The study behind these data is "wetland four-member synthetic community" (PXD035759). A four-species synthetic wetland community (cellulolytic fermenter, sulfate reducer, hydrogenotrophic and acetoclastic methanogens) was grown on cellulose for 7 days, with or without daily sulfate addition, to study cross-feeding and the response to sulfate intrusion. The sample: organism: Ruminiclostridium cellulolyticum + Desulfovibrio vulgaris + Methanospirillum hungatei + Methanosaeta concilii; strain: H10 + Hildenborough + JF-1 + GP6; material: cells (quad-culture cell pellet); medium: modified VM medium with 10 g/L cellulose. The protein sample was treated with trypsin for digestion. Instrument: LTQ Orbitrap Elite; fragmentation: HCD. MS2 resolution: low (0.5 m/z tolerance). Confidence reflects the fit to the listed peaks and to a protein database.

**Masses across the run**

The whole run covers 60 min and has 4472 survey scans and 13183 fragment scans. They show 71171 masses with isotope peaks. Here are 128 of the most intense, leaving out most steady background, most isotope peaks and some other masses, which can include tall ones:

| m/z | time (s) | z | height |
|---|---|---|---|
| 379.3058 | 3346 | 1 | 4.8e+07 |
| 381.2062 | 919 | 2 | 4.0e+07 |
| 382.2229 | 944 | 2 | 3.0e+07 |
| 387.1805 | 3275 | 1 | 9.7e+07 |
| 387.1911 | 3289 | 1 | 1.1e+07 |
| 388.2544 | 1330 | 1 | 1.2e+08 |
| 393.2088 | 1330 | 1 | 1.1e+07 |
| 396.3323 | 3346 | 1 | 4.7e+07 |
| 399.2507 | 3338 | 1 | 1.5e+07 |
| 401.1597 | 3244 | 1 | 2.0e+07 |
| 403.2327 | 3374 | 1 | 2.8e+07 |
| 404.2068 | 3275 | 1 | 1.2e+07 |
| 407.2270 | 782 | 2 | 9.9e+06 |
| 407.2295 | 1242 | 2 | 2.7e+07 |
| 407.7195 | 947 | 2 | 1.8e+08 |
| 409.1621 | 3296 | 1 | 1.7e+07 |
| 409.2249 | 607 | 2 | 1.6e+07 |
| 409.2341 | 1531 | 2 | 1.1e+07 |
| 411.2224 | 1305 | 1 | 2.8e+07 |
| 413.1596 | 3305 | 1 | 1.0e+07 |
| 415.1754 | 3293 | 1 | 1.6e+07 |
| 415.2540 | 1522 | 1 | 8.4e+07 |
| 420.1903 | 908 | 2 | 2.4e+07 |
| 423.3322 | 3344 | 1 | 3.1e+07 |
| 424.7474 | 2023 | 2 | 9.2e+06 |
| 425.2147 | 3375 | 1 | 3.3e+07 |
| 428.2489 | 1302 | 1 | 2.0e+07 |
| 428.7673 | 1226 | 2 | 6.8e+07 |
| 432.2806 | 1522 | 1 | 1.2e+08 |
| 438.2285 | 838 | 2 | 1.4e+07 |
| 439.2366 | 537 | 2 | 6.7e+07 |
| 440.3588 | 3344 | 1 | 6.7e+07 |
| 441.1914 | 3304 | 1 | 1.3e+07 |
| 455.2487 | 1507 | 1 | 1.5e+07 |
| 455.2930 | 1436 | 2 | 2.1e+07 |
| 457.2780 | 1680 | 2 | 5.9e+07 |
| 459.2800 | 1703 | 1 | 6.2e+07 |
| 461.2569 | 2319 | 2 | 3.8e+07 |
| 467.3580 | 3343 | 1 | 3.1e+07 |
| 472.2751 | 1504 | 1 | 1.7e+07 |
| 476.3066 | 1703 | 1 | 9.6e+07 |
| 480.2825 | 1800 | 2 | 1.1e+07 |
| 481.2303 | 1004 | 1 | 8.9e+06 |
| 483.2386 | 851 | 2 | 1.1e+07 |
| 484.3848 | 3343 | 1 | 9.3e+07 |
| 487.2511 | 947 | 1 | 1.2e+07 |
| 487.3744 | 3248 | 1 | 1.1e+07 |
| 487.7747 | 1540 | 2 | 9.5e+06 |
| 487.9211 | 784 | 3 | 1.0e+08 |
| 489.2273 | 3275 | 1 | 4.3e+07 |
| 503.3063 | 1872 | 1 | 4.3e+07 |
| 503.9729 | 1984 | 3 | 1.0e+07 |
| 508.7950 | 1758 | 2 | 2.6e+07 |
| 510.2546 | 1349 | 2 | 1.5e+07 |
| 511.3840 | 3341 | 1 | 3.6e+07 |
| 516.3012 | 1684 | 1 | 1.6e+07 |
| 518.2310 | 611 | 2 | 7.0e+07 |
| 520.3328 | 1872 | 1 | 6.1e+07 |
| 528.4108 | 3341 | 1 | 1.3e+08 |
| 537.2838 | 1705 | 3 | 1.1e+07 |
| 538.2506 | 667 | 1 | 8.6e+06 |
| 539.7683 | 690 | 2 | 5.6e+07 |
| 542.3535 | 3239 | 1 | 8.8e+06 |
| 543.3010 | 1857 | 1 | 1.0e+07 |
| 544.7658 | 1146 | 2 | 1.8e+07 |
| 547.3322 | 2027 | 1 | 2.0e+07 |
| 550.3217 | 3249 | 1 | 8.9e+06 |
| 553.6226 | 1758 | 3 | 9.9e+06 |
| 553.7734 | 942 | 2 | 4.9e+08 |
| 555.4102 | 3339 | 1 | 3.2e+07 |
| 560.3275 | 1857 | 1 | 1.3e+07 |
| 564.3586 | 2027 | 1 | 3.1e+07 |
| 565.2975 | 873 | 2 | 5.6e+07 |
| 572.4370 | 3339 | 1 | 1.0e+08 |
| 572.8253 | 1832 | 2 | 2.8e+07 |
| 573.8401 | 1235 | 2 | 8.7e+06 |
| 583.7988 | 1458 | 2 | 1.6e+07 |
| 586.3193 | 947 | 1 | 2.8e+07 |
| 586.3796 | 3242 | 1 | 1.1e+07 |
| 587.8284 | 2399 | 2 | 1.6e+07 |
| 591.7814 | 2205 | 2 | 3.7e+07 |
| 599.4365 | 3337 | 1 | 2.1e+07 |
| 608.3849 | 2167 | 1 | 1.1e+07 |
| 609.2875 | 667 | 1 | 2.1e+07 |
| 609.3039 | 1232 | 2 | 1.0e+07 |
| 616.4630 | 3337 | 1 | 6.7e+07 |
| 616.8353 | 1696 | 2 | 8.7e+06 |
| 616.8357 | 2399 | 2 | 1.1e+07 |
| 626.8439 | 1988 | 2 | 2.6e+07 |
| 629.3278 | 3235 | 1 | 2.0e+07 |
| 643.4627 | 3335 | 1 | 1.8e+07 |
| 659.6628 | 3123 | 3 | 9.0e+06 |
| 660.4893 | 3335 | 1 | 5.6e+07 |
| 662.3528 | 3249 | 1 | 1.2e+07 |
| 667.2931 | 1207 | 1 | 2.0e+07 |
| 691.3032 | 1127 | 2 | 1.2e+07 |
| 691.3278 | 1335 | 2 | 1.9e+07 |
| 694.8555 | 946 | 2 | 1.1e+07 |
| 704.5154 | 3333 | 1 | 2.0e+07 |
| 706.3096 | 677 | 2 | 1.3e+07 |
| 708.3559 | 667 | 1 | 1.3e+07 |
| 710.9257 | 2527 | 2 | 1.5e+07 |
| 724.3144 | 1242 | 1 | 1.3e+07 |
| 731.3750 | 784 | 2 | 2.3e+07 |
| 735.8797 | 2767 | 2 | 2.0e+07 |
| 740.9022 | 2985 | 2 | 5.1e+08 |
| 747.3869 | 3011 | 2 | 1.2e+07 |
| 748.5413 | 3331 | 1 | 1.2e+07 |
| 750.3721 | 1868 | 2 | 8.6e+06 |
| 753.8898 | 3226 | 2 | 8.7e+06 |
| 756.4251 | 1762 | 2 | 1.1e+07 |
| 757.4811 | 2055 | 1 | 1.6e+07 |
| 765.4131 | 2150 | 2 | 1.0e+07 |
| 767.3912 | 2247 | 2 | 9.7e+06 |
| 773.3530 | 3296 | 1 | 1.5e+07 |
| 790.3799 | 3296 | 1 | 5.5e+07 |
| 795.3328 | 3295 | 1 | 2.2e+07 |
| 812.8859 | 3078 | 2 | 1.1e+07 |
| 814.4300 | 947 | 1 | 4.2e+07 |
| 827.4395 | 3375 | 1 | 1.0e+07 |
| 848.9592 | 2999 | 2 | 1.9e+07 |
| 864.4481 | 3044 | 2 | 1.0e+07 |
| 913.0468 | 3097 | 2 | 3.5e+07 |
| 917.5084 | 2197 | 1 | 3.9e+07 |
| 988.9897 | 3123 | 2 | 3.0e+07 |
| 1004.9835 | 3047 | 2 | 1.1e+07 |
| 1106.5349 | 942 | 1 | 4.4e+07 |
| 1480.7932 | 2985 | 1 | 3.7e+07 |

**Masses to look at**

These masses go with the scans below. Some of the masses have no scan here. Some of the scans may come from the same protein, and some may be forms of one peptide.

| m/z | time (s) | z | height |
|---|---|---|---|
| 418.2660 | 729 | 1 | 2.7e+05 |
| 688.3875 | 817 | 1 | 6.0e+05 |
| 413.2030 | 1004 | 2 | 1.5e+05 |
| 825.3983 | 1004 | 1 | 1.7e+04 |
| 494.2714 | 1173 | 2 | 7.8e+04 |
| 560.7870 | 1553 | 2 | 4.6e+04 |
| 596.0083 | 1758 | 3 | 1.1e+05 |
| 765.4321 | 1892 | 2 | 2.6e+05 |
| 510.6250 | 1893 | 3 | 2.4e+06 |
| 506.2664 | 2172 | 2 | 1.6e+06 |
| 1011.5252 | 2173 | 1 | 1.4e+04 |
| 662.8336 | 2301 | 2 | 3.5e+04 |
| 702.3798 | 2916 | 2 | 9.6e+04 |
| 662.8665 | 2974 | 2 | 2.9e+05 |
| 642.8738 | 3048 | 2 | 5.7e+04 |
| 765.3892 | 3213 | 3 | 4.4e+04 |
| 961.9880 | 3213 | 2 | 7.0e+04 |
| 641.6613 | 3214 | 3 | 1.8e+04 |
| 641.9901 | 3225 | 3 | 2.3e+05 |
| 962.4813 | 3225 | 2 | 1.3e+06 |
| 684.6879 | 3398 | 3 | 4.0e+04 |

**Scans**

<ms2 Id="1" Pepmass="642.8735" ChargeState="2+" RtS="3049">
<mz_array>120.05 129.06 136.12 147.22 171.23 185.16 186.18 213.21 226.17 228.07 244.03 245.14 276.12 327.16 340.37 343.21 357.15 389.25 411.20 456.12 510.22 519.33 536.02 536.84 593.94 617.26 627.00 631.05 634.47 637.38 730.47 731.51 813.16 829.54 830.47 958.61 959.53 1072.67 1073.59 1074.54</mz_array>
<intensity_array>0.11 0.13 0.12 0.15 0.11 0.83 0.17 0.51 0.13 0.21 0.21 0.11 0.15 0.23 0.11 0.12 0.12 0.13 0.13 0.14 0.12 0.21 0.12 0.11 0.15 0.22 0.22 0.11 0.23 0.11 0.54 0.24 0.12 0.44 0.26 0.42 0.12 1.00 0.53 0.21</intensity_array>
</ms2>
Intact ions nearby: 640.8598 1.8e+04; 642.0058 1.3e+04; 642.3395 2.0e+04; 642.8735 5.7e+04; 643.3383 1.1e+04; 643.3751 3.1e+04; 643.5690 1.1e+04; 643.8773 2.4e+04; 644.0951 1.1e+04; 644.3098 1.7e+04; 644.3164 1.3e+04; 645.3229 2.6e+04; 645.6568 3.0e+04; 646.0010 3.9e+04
Interpreted peaks:
y1	147.22
y2	276.12
y3	389.25
y5	617.26
y6	730.47
y7	829.54
y8	958.61
y9	1072.67
b2	213.21
b3	327.16
y1-H2O	129.06
a2	185.16
y6 13C	731.51
y7 13C	830.47
y8 13C	959.53
y9 13C	1073.59
Proposed sequence: VLNEVLDLIEK
Estimated confidence: very strong
Protein: Radical SAM domain protein (Ccel_0968, B8I970)

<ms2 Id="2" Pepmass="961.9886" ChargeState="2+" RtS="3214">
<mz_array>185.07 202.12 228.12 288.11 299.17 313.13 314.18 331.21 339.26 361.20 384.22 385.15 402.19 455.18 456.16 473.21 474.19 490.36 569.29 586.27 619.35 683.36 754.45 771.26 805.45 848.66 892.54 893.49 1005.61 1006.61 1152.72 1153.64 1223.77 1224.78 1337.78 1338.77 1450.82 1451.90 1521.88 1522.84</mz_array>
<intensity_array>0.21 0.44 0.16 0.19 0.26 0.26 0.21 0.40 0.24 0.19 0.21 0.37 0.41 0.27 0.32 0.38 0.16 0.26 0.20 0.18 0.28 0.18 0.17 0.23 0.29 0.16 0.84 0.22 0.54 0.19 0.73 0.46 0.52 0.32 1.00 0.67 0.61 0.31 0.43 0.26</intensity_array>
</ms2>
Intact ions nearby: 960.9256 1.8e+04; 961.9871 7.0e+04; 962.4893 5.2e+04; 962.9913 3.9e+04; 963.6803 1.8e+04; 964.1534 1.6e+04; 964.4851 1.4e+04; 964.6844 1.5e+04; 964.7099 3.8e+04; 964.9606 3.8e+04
Interpreted peaks:
y3	361.20
y4	490.36
y5	619.35
y7	805.45
y8	892.54
y9	1005.61
y10	1152.72
y11	1223.77
y12	1337.78
y13	1450.82
y14	1521.88
b2	202.12
b3	331.21
b4	402.19
b5	473.21
b6	586.27
b8	771.26
b2-NH3	185.07
b3-H2O	313.13
b4-H2O	384.22
b4-NH3	385.15
b5-H2O	455.18
b5-NH3	456.16
b6-NH3	569.29
b7-NH3	683.36
b8-NH3	754.45
b5 13C	474.19
y8 13C	893.49
y9 13C	1006.61
y10 13C	1153.64
y11 13C	1224.78
y12 13C	1338.77
y13 13C	1451.90
y14 13C	1522.84
Proposed sequence: NSEAALNAFISSVEETLK
Estimated confidence: very strong
Protein: Histone family protein DNA-binding protein (Ccel_2424, B8I5L8)

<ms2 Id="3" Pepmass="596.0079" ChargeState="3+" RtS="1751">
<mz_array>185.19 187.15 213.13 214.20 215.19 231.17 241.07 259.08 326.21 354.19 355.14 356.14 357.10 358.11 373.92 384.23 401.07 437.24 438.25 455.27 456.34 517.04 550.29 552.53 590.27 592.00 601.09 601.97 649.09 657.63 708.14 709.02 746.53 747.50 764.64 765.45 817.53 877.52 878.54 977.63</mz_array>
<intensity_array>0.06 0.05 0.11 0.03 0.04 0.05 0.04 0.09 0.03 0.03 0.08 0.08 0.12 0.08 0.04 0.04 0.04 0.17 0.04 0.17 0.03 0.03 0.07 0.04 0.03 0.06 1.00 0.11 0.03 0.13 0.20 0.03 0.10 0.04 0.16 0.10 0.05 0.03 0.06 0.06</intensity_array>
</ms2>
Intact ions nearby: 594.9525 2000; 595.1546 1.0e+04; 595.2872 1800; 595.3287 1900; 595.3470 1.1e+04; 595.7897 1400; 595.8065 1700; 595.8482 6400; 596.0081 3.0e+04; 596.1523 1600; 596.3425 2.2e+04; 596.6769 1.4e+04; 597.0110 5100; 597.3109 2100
Interpreted peaks:
y5	550.29
y7	746.53
y7++	373.92
y8	817.53
y10++	517.04
y11++	552.53
y12++	601.09
y13++	657.63
y14++	708.14
y15++	764.64
b2	259.08
y2-NH3	187.15
b2-H2O	241.07
b3-H2O	354.19
b4-H2O	455.27
a2	231.17
b4-H2O 13C	456.34
y7 13C	747.50
Proposed sequence: EEITIPASKAPVFKAGK
Estimated confidence: very strong
Protein: Histone family protein DNA-binding protein (Ccel_2424, B8I5L8)

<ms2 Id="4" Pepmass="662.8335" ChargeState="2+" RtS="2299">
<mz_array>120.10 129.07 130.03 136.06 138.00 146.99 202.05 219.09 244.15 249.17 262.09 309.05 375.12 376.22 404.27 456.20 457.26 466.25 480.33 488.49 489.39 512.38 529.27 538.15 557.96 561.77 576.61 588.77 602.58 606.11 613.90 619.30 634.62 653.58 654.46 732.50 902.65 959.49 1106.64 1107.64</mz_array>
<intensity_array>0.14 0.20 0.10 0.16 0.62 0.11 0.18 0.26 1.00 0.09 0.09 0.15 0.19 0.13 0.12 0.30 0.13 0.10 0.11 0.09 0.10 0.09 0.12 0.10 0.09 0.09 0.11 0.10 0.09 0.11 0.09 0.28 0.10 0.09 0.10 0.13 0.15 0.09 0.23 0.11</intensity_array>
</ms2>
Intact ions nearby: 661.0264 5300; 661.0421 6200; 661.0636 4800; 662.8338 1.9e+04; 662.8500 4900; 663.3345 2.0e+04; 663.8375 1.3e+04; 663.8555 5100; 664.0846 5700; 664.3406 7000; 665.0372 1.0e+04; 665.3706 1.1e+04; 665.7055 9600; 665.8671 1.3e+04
Interpreted peaks:
y1	146.99
y2	244.15
y4	456.20
y5	619.30
y6	732.50
y8	959.49
y9	1106.64
b2	219.09
y1-H2O	129.07
b4 or y8++	480.33
immonium F	120.10
immonium Y	136.06
y9 13C	1107.64
Proposed sequence: AM(+15.99)FNLIYPDPK
Estimated confidence: very strong
Protein: Radical SAM domain protein (Ccel_0968, B8I970)

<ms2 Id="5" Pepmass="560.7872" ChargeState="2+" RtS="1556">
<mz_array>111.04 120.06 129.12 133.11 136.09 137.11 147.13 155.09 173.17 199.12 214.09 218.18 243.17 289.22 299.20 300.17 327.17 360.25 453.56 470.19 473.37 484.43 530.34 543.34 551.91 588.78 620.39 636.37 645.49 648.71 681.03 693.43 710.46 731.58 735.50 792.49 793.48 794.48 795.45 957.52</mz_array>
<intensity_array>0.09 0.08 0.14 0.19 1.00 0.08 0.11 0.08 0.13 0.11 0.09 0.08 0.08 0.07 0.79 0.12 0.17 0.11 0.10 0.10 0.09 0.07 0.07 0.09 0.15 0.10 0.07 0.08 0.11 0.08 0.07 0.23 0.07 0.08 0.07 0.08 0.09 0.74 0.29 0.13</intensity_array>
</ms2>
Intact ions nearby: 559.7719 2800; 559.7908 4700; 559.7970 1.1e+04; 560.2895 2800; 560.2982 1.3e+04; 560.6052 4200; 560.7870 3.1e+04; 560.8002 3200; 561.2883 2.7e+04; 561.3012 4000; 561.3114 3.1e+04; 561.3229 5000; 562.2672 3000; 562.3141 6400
Interpreted peaks:
y1	147.13
y2	218.18
y3	289.22
y4	360.25
y5	473.37
y6	636.37
y7	693.43
y8	794.48
y9	957.52
b2	327.17
y1-H2O	129.12
a2	299.20
a5	620.39
p-H2O++	551.91
y8 13C	795.45
Proposed sequence: YYTGYLAAAK
Estimated confidence: very strong
Protein: Carbohydrate binding family 6 (Ccel_3240, B8I0X3)

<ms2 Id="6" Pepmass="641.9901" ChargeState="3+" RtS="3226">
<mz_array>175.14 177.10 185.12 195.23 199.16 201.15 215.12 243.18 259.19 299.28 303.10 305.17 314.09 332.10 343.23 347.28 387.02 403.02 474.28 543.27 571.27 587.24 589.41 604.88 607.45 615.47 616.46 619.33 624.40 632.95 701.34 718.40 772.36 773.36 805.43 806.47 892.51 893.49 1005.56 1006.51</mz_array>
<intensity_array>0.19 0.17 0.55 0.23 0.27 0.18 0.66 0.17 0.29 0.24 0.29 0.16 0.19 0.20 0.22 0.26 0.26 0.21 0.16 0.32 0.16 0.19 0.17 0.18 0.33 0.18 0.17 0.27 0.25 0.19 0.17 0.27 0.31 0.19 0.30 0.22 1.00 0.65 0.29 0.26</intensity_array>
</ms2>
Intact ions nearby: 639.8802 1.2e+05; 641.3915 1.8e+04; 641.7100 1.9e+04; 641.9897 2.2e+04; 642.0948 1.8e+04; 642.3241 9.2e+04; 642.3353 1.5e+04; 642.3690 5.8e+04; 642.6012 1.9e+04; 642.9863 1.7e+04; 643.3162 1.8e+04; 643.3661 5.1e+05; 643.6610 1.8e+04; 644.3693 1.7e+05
Against scan 2, this peptide measures about 0.99 Da heavier. Shared peaks include that scan's y5, y7, y8 and y9.
Interpreted peaks:
y5	619.33
y6	718.40
y7	805.43
y8	892.51
y9	1005.56
b3	332.10
b5	474.28
b6	587.24
b7	701.34
b8	772.36
y2-NH3	243.18
y3-H2O	343.23
b2-H2O	185.12
b3-H2O	314.09
a2	175.14
b8 13C	773.36
y8 13C	893.49
Proposed sequence: N(+0.98)SEAALNAFISSVEETLK
Estimated confidence: strong
Protein: Histone family protein DNA-binding protein (Ccel_2424, B8I5L8)

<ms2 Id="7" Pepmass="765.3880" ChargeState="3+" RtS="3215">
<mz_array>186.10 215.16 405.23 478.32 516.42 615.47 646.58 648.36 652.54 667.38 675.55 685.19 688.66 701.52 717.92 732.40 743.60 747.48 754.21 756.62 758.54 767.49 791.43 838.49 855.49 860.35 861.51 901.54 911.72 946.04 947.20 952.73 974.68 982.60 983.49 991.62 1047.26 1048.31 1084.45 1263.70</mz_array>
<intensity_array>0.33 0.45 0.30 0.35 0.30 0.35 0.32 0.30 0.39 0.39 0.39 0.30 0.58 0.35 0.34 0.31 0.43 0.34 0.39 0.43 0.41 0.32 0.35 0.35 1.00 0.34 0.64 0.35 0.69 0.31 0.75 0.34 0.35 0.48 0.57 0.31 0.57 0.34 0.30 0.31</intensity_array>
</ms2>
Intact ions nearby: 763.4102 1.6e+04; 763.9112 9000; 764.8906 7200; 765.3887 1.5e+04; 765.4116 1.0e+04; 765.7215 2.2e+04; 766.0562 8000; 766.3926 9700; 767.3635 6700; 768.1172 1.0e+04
Compared with scan 2, the neutral mass is about 371.18 Da heavier. Shifted by that mass: that scan's y3 to 732.40 (y7 here), y4 to 861.51 (y8 here), y8 to 1263.70 (y12 here).
Interpreted peaks:
y7	732.40
y8	861.51
y12	1263.70
y17++	911.72
y18++	947.20
y19++	982.60
y20++	1047.26
Proposed sequence: NSEAALNAFISSVEETLKAGDK
Estimated confidence: strong
Protein: Histone family protein DNA-binding protein (Ccel_2424, B8I5L8)

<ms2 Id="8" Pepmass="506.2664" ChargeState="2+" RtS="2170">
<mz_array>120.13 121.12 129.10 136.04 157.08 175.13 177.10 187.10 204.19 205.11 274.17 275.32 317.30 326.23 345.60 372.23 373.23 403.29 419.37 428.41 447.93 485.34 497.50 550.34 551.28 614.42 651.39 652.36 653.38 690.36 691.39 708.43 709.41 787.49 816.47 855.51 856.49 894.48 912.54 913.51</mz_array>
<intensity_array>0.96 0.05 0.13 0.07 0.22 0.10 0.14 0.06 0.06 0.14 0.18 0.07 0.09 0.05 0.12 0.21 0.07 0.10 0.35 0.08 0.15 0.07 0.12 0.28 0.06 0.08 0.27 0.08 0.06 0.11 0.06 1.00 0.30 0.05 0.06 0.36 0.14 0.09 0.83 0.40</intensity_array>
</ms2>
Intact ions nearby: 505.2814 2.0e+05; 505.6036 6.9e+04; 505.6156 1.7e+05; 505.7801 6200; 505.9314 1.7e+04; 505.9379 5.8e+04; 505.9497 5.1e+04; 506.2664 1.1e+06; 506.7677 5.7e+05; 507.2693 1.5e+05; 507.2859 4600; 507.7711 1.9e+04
Interpreted peaks:
y1	175.13
y2	274.17
y3	403.29
y4	550.34
y5	651.39
y5++	326.23
y6	708.43
y7	855.51
y7++	428.41
y8	912.54
b2	157.08
y5-H2O++	317.30
y6-H2O	690.36
y7-H2O++	419.37
y8-H2O	894.48
y8-H2O++	447.93
a2	129.10
p-H2O++	497.50
immonium F	120.13
y4 13C	551.28
y5 13C	652.36
y6 13C	709.41
y7 13C	856.49
y8 13C	913.51
Proposed sequence: VGFGTFEVR
Estimated confidence: very strong
Protein: Histone family protein DNA-binding protein (Ccel_2424, B8I5L8)

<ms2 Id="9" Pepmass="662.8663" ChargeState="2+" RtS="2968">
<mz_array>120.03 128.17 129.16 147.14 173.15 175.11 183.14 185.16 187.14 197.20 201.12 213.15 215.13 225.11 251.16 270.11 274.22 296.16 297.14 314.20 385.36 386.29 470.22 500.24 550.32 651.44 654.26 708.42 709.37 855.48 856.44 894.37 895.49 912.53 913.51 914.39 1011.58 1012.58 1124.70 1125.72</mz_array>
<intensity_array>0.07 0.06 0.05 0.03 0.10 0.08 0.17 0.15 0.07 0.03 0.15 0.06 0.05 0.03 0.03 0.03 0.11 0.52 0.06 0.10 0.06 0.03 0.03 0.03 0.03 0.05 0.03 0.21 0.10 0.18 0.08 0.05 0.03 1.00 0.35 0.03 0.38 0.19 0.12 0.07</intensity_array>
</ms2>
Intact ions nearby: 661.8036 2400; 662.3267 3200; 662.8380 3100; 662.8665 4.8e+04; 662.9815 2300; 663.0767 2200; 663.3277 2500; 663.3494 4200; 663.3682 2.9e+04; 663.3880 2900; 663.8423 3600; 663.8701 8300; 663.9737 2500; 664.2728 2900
Against scan 8, the neutral mass is about 313.20 Da heavier. Shared peaks include scan 8's y1, y2, y4, y5, y6, y7 and y8. Moved by the same mass: scan 8's b2 to 470.22 (b5 here).
Interpreted peaks:
y1	175.11
y2	274.22
y4	550.32
y5	651.44
y6	708.42
y7	855.48
y8	912.53
y9	1011.58
y10	1124.70
b2	201.12
b3	314.20
b5	470.22
b2-H2O	183.14
b3-H2O	296.16
a2	173.15
a4	385.36
immonium F	120.03
y6 13C	709.37
y7 13C	856.44
y8 13C	913.51
y9 13C	1012.58
y10 13C	1125.72
Proposed sequence: VTLVGFGTFEVR
Estimated confidence: very strong
Protein: Histone family protein DNA-binding protein (Ccel_2424, B8I5L8)

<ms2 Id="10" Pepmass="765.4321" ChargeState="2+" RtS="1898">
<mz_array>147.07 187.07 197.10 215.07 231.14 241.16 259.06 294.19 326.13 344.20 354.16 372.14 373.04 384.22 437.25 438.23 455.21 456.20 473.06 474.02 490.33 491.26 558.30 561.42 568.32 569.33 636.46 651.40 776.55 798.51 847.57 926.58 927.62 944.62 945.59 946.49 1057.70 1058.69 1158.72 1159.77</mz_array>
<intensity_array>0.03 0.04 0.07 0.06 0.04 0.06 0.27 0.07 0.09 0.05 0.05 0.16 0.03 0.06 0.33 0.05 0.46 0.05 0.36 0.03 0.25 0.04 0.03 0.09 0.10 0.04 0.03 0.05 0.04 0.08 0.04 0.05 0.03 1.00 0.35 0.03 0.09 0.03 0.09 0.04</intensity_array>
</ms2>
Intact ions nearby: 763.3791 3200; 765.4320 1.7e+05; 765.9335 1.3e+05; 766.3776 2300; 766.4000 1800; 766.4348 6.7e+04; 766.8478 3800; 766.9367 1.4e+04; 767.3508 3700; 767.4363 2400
Compared with scan 3, this peptide measures about 256.15 Da lighter. Recurring here: that scan's b2. Moved by the same mass, divided by the ion's charge: that scan's y5 to 294.19 (y2 here), y7 to 490.33 (y4 here), y8 to 561.42 (y5 here), y15++ to 636.46 (y12++ here).
Interpreted peaks:
y1	147.07
y2	294.19
y4	490.33
y5	561.42
y7	776.55
y8	847.57
y9	944.62
y10	1057.70
y11	1158.72
y12++	636.46
b2	259.06
b3	372.14
y9-H2O	926.58
b2-H2O	241.16
b3-H2O	354.16
b4-H2O	455.21
b5-H2O	568.32
a2	231.14
a3	344.20
a5	558.30
y9++ or b4	473.06
b3 13C	373.04
y4 13C	491.26
b5-H2O 13C	569.33
y9 13C	945.59
y10 13C	1058.69
y11 13C	1159.77
Proposed sequence: EEITIPASKAPVFK
Estimated confidence: very strong
Protein: Histone family protein DNA-binding protein (Ccel_2424, B8I5L8)

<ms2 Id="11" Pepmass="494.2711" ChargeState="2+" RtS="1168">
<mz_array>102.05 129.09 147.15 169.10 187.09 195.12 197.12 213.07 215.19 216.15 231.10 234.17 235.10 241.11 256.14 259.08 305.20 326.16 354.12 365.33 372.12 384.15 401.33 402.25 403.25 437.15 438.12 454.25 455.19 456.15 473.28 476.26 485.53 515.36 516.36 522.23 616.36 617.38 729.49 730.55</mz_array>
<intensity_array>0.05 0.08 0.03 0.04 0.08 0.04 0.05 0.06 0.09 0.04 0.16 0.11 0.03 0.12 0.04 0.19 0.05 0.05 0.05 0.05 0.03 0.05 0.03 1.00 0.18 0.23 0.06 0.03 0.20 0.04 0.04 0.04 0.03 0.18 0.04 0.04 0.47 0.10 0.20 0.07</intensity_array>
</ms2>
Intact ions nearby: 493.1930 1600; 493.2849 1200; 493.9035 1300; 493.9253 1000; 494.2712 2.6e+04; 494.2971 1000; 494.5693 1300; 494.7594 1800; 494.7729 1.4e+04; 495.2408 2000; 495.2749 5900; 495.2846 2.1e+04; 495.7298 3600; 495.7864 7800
Relative to scan 10, the neutral mass is about 542.32 Da lighter. The peaks in common include that scan's b2, b3 and y1. Moved by the same mass: scan 10's y7 to 234.17 (y2 here), y8 to 305.20 (y3 here), y9 to 402.25 (y4 here), y10 to 515.36 (y5 here), y11 to 616.36 (y6 here).
Interpreted peaks:
y1	147.15
y2	234.17
y3	305.20
y4	402.25
y5	515.36
y6	616.36
y7	729.49
y7++	365.33
b2	259.08
b3	372.12
b4	473.28
y1-H2O	129.09
y4-H2O	384.15
b2-H2O	241.11
b3-H2O	354.12
b4-H2O	455.19
a1	102.05
a2	231.10
y4 13C	403.25
b4-H2O 13C	456.15
y5 13C	516.36
y6 13C	617.38
y7 13C	730.55
Proposed sequence: EEITIPASK
Estimated confidence: very strong
Protein: Histone family protein DNA-binding protein (Ccel_2424, B8I5L8)

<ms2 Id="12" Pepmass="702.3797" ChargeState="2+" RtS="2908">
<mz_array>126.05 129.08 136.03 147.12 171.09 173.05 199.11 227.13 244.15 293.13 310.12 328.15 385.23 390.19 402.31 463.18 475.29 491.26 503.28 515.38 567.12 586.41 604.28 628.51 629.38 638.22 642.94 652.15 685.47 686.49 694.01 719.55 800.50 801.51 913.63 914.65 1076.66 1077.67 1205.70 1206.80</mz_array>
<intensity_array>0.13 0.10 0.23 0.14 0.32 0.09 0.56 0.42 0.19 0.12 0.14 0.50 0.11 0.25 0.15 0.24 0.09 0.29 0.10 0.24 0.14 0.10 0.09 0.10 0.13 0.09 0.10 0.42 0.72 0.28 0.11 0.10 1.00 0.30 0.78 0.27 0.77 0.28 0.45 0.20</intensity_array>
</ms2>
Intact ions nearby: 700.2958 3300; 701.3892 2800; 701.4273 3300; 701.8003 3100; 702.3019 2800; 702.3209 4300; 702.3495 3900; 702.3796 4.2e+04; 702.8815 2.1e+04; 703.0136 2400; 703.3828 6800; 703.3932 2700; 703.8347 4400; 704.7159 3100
Interpreted peaks:
y3	402.31
y4	515.38
y5	628.51
y6	685.47
y7	800.50
y8	913.63
y9	1076.66
y10	1205.70
y11++	652.15
b2	199.11
b3	328.15
b4	491.26
b5	604.28
y3-NH3	385.23
y11-H2O++	642.94
b3-H2O	310.12
b5-H2O	586.41
a2	171.09
a4	463.18
immonium Y	136.03
y6 13C	686.49
y7 13C	801.51
y8 13C	914.65
y9 13C	1077.67
y10 13C	1206.80
Proposed sequence: TPEYIDGLINLR
Estimated confidence: very strong
Protein: CheW protein (Ccel_2099, B8I411)

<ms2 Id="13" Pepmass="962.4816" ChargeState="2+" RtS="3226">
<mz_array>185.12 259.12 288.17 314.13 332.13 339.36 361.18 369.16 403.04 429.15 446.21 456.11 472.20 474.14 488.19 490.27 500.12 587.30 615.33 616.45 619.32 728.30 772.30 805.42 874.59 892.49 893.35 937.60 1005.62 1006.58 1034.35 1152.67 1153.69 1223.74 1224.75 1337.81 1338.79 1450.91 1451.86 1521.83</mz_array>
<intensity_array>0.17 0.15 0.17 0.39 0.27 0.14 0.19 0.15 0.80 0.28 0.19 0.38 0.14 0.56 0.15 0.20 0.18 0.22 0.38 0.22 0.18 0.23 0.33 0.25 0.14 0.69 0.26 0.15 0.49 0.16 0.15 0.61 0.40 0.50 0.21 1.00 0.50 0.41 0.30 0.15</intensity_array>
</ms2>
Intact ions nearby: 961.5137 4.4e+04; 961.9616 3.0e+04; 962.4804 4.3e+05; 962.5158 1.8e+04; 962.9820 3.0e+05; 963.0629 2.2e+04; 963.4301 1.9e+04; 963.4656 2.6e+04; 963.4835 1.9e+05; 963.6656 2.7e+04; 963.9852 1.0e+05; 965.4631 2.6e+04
Same neutral mass as scan 6, in a different charge state and at about the same time. Shared peaks include scan 6's b3, b5, b6, b8, y5, y7, y8 and y9.
Interpreted peaks:
y3	361.18
y4	490.27
y5	619.32
y7	805.42
y8	892.49
y9	1005.62
y10	1152.67
y11	1223.74
y12	1337.81
y13	1450.91
y14	1521.83
b3	332.13
b4	403.04
b5	474.14
b6	587.30
b8	772.30
y4-H2O	472.20
y8-H2O	874.59
b2-H2O	185.12
b3-H2O	314.13
b5-H2O	456.11
a5	446.21
y8 13C	893.35
y9 13C	1006.58
y10 13C	1153.69
y11 13C	1224.75
y12 13C	1338.79
y13 13C	1451.86
Proposed sequence: N(+0.98)SEAALNAFISSVEETLK
Estimated confidence: very strong
Protein: Histone family protein DNA-binding protein (Ccel_2424, B8I5L8)

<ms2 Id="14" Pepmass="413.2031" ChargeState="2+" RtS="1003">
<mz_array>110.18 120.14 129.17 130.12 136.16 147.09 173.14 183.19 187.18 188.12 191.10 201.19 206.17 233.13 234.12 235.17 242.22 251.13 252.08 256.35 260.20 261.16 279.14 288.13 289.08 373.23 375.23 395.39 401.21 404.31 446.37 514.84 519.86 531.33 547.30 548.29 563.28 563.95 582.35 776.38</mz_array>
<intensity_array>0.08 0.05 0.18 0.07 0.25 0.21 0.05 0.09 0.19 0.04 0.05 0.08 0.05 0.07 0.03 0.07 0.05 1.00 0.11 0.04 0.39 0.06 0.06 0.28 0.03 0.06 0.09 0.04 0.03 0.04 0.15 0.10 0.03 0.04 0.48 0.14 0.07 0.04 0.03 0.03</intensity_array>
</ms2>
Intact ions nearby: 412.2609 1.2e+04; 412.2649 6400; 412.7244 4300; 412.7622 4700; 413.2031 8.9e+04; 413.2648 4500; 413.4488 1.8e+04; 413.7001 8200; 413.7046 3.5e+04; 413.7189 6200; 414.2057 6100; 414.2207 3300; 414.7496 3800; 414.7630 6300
Interpreted peaks:
y1	147.09
y2	260.20
y3	375.23
y4	446.37
y5	547.30
b2	279.14
y1-H2O	129.17
y2-H2O	242.22
a2	251.13
p-H2O++	404.31
immonium Y	136.16
y5 13C	548.29
Proposed sequence: DYTADIK
Estimated confidence: strong
Protein: Carbohydrate binding family 6 (Ccel_3240, B8I0X3)

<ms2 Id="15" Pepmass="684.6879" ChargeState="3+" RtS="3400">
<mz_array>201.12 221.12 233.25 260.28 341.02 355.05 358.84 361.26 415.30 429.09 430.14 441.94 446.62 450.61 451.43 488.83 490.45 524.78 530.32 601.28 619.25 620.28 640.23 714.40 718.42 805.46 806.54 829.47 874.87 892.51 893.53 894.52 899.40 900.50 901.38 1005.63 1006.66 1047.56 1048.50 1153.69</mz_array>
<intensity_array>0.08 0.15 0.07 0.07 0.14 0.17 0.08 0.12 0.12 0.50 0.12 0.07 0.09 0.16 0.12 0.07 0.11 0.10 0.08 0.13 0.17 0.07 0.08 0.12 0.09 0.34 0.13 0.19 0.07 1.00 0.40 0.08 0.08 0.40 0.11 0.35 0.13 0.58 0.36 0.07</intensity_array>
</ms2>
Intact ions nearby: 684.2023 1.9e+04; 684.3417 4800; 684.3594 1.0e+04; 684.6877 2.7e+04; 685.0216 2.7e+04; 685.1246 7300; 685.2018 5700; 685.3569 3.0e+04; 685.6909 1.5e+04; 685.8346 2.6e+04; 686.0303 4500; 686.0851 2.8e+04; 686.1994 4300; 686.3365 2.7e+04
Compared with scan 13, this peptide measures about 128.09 Da heavier. The peaks in common include scan 13's y3, y4, y5, y7, y8 and y9. Shifted by that mass: scan 13's b8 to 900.50 (b9 here).
Interpreted peaks:
y2	260.28
y3	361.26
y4	490.45
y5	619.25
y6	718.42
y7	805.46
y8	892.51
y9	1005.63
b5	530.32
b6	601.28
b7	714.40
b8	829.47
b8++	415.30
b9	900.50
b9++	450.61
b10	1047.56
b9-H2O++	441.94
y5 13C	620.28
y7 13C	806.54
y8 13C	893.53
b9 13C	901.38
y9 13C	1006.66
b10 13C	1048.50
Proposed sequence: KNSEAALN(+0.98)AFISSVEETLK
Estimated confidence: strong
Protein: Histone family protein DNA-binding protein (Ccel_2424, B8I5L8)

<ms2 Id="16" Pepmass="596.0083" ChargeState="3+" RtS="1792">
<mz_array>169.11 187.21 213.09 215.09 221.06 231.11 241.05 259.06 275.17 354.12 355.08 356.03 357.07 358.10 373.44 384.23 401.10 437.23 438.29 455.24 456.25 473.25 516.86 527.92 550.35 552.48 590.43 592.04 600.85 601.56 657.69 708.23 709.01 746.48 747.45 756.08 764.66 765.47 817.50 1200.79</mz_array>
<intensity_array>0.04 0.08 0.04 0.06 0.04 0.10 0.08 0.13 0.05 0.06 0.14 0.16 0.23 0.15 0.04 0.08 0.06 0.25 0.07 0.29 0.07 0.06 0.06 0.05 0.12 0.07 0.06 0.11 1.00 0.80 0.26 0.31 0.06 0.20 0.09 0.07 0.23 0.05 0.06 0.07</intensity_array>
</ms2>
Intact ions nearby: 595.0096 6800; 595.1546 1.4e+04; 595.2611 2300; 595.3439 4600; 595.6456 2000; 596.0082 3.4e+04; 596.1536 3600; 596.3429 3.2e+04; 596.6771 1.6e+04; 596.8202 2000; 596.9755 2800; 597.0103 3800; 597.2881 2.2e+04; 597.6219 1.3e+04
Same precursor as scan 3. The peaks in common include that scan's y7, y8, y10++, y11++, y12++, y13++, y14++ and y15++.
Interpreted peaks:
y3	275.17
y5	550.35
y7	746.48
y8	817.50
y10++	516.86
y11++	552.48
y12	1200.79
y12++	600.85
y13++	657.69
y14++	708.23
y15++	764.66
b2	259.06
b4	473.25
y2-NH3	187.21
y12-H2O++	592.04
b2-H2O	241.05
b3-H2O	354.12
b4-H2O	455.24
a2	231.11
b4-H2O 13C	456.25
y7 13C	747.45
Proposed sequence: EEITIPASKAPVFKAGK
Estimated confidence: very strong
Protein: Histone family protein DNA-binding protein (Ccel_2424, B8I5L8)

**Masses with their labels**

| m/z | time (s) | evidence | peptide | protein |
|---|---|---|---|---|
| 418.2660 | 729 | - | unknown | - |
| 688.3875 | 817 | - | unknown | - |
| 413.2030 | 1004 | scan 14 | DYTADIK | Carbohydrate binding family 6 (B8I0X3) |
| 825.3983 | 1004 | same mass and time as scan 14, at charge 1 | DYTADIK | Carbohydrate binding family 6 (B8I0X3) |
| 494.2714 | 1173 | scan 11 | EEITIPASK | Histone family protein DNA-binding protein (B8I5L8) |
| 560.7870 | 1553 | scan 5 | YYTGYLAAAK | Carbohydrate binding family 6 (B8I0X3) |
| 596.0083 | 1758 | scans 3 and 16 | EEITIPASKAPVFKAGK | Histone family protein DNA-binding protein (B8I5L8) |
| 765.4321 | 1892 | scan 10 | EEITIPASKAPVFK | Histone family protein DNA-binding protein (B8I5L8) |
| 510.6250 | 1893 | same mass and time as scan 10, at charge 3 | EEITIPASKAPVFK | Histone family protein DNA-binding protein (B8I5L8) |
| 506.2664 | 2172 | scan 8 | VGFGTFEVR | Histone family protein DNA-binding protein (B8I5L8) |
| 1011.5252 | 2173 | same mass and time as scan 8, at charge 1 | VGFGTFEVR | Histone family protein DNA-binding protein (B8I5L8) |
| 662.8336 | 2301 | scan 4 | AM(+15.99)FNLIYPDPK | Radical SAM domain protein (B8I970) |
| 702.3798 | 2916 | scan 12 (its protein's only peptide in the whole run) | TPEYIDGLINLR | CheW protein (B8I411) (rests on one peptide) |
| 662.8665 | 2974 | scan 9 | VTLVGFGTFEVR | Histone family protein DNA-binding protein (B8I5L8) |
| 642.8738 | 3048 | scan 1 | VLNEVLDLIEK | Radical SAM domain protein (B8I970) |
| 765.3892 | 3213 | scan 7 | NSEAALNAFISSVEETLKAGDK | Histone family protein DNA-binding protein (B8I5L8) |
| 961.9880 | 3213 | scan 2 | NSEAALNAFISSVEETLK | Histone family protein DNA-binding protein (B8I5L8) |
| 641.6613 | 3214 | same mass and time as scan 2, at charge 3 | NSEAALNAFISSVEETLK | Histone family protein DNA-binding protein (B8I5L8) |
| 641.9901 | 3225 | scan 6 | N(+0.98)SEAALNAFISSVEETLK | Histone family protein DNA-binding protein (B8I5L8) |
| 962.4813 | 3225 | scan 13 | N(+0.98)SEAALNAFISSVEETLK | Histone family protein DNA-binding protein (B8I5L8) |
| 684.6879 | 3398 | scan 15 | KNSEAALN(+0.98)AFISSVEETLK | Histone family protein DNA-binding protein (B8I5L8) |

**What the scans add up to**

- Scans 1 and 4: 2 peptides of Radical SAM domain protein (Ccel_0968, B8I970). These scans cover residues 306-316 and 476-486 of its 630 residues.
- Scans 2, 3, 6, 7, 8, 9, 10, 11, 13, 15 and 16: 8 peptides of Histone family protein DNA-binding protein (Ccel_2424, B8I5L8). These scans cover residues 19-53 and 67-83 of its 91 residues.
- Scans 5 and 14: 2 peptides of Carbohydrate binding family 6 (Ccel_3240, B8I0X3). These scans cover residues 1682-1688 and 1962-1971 of its 2073 residues.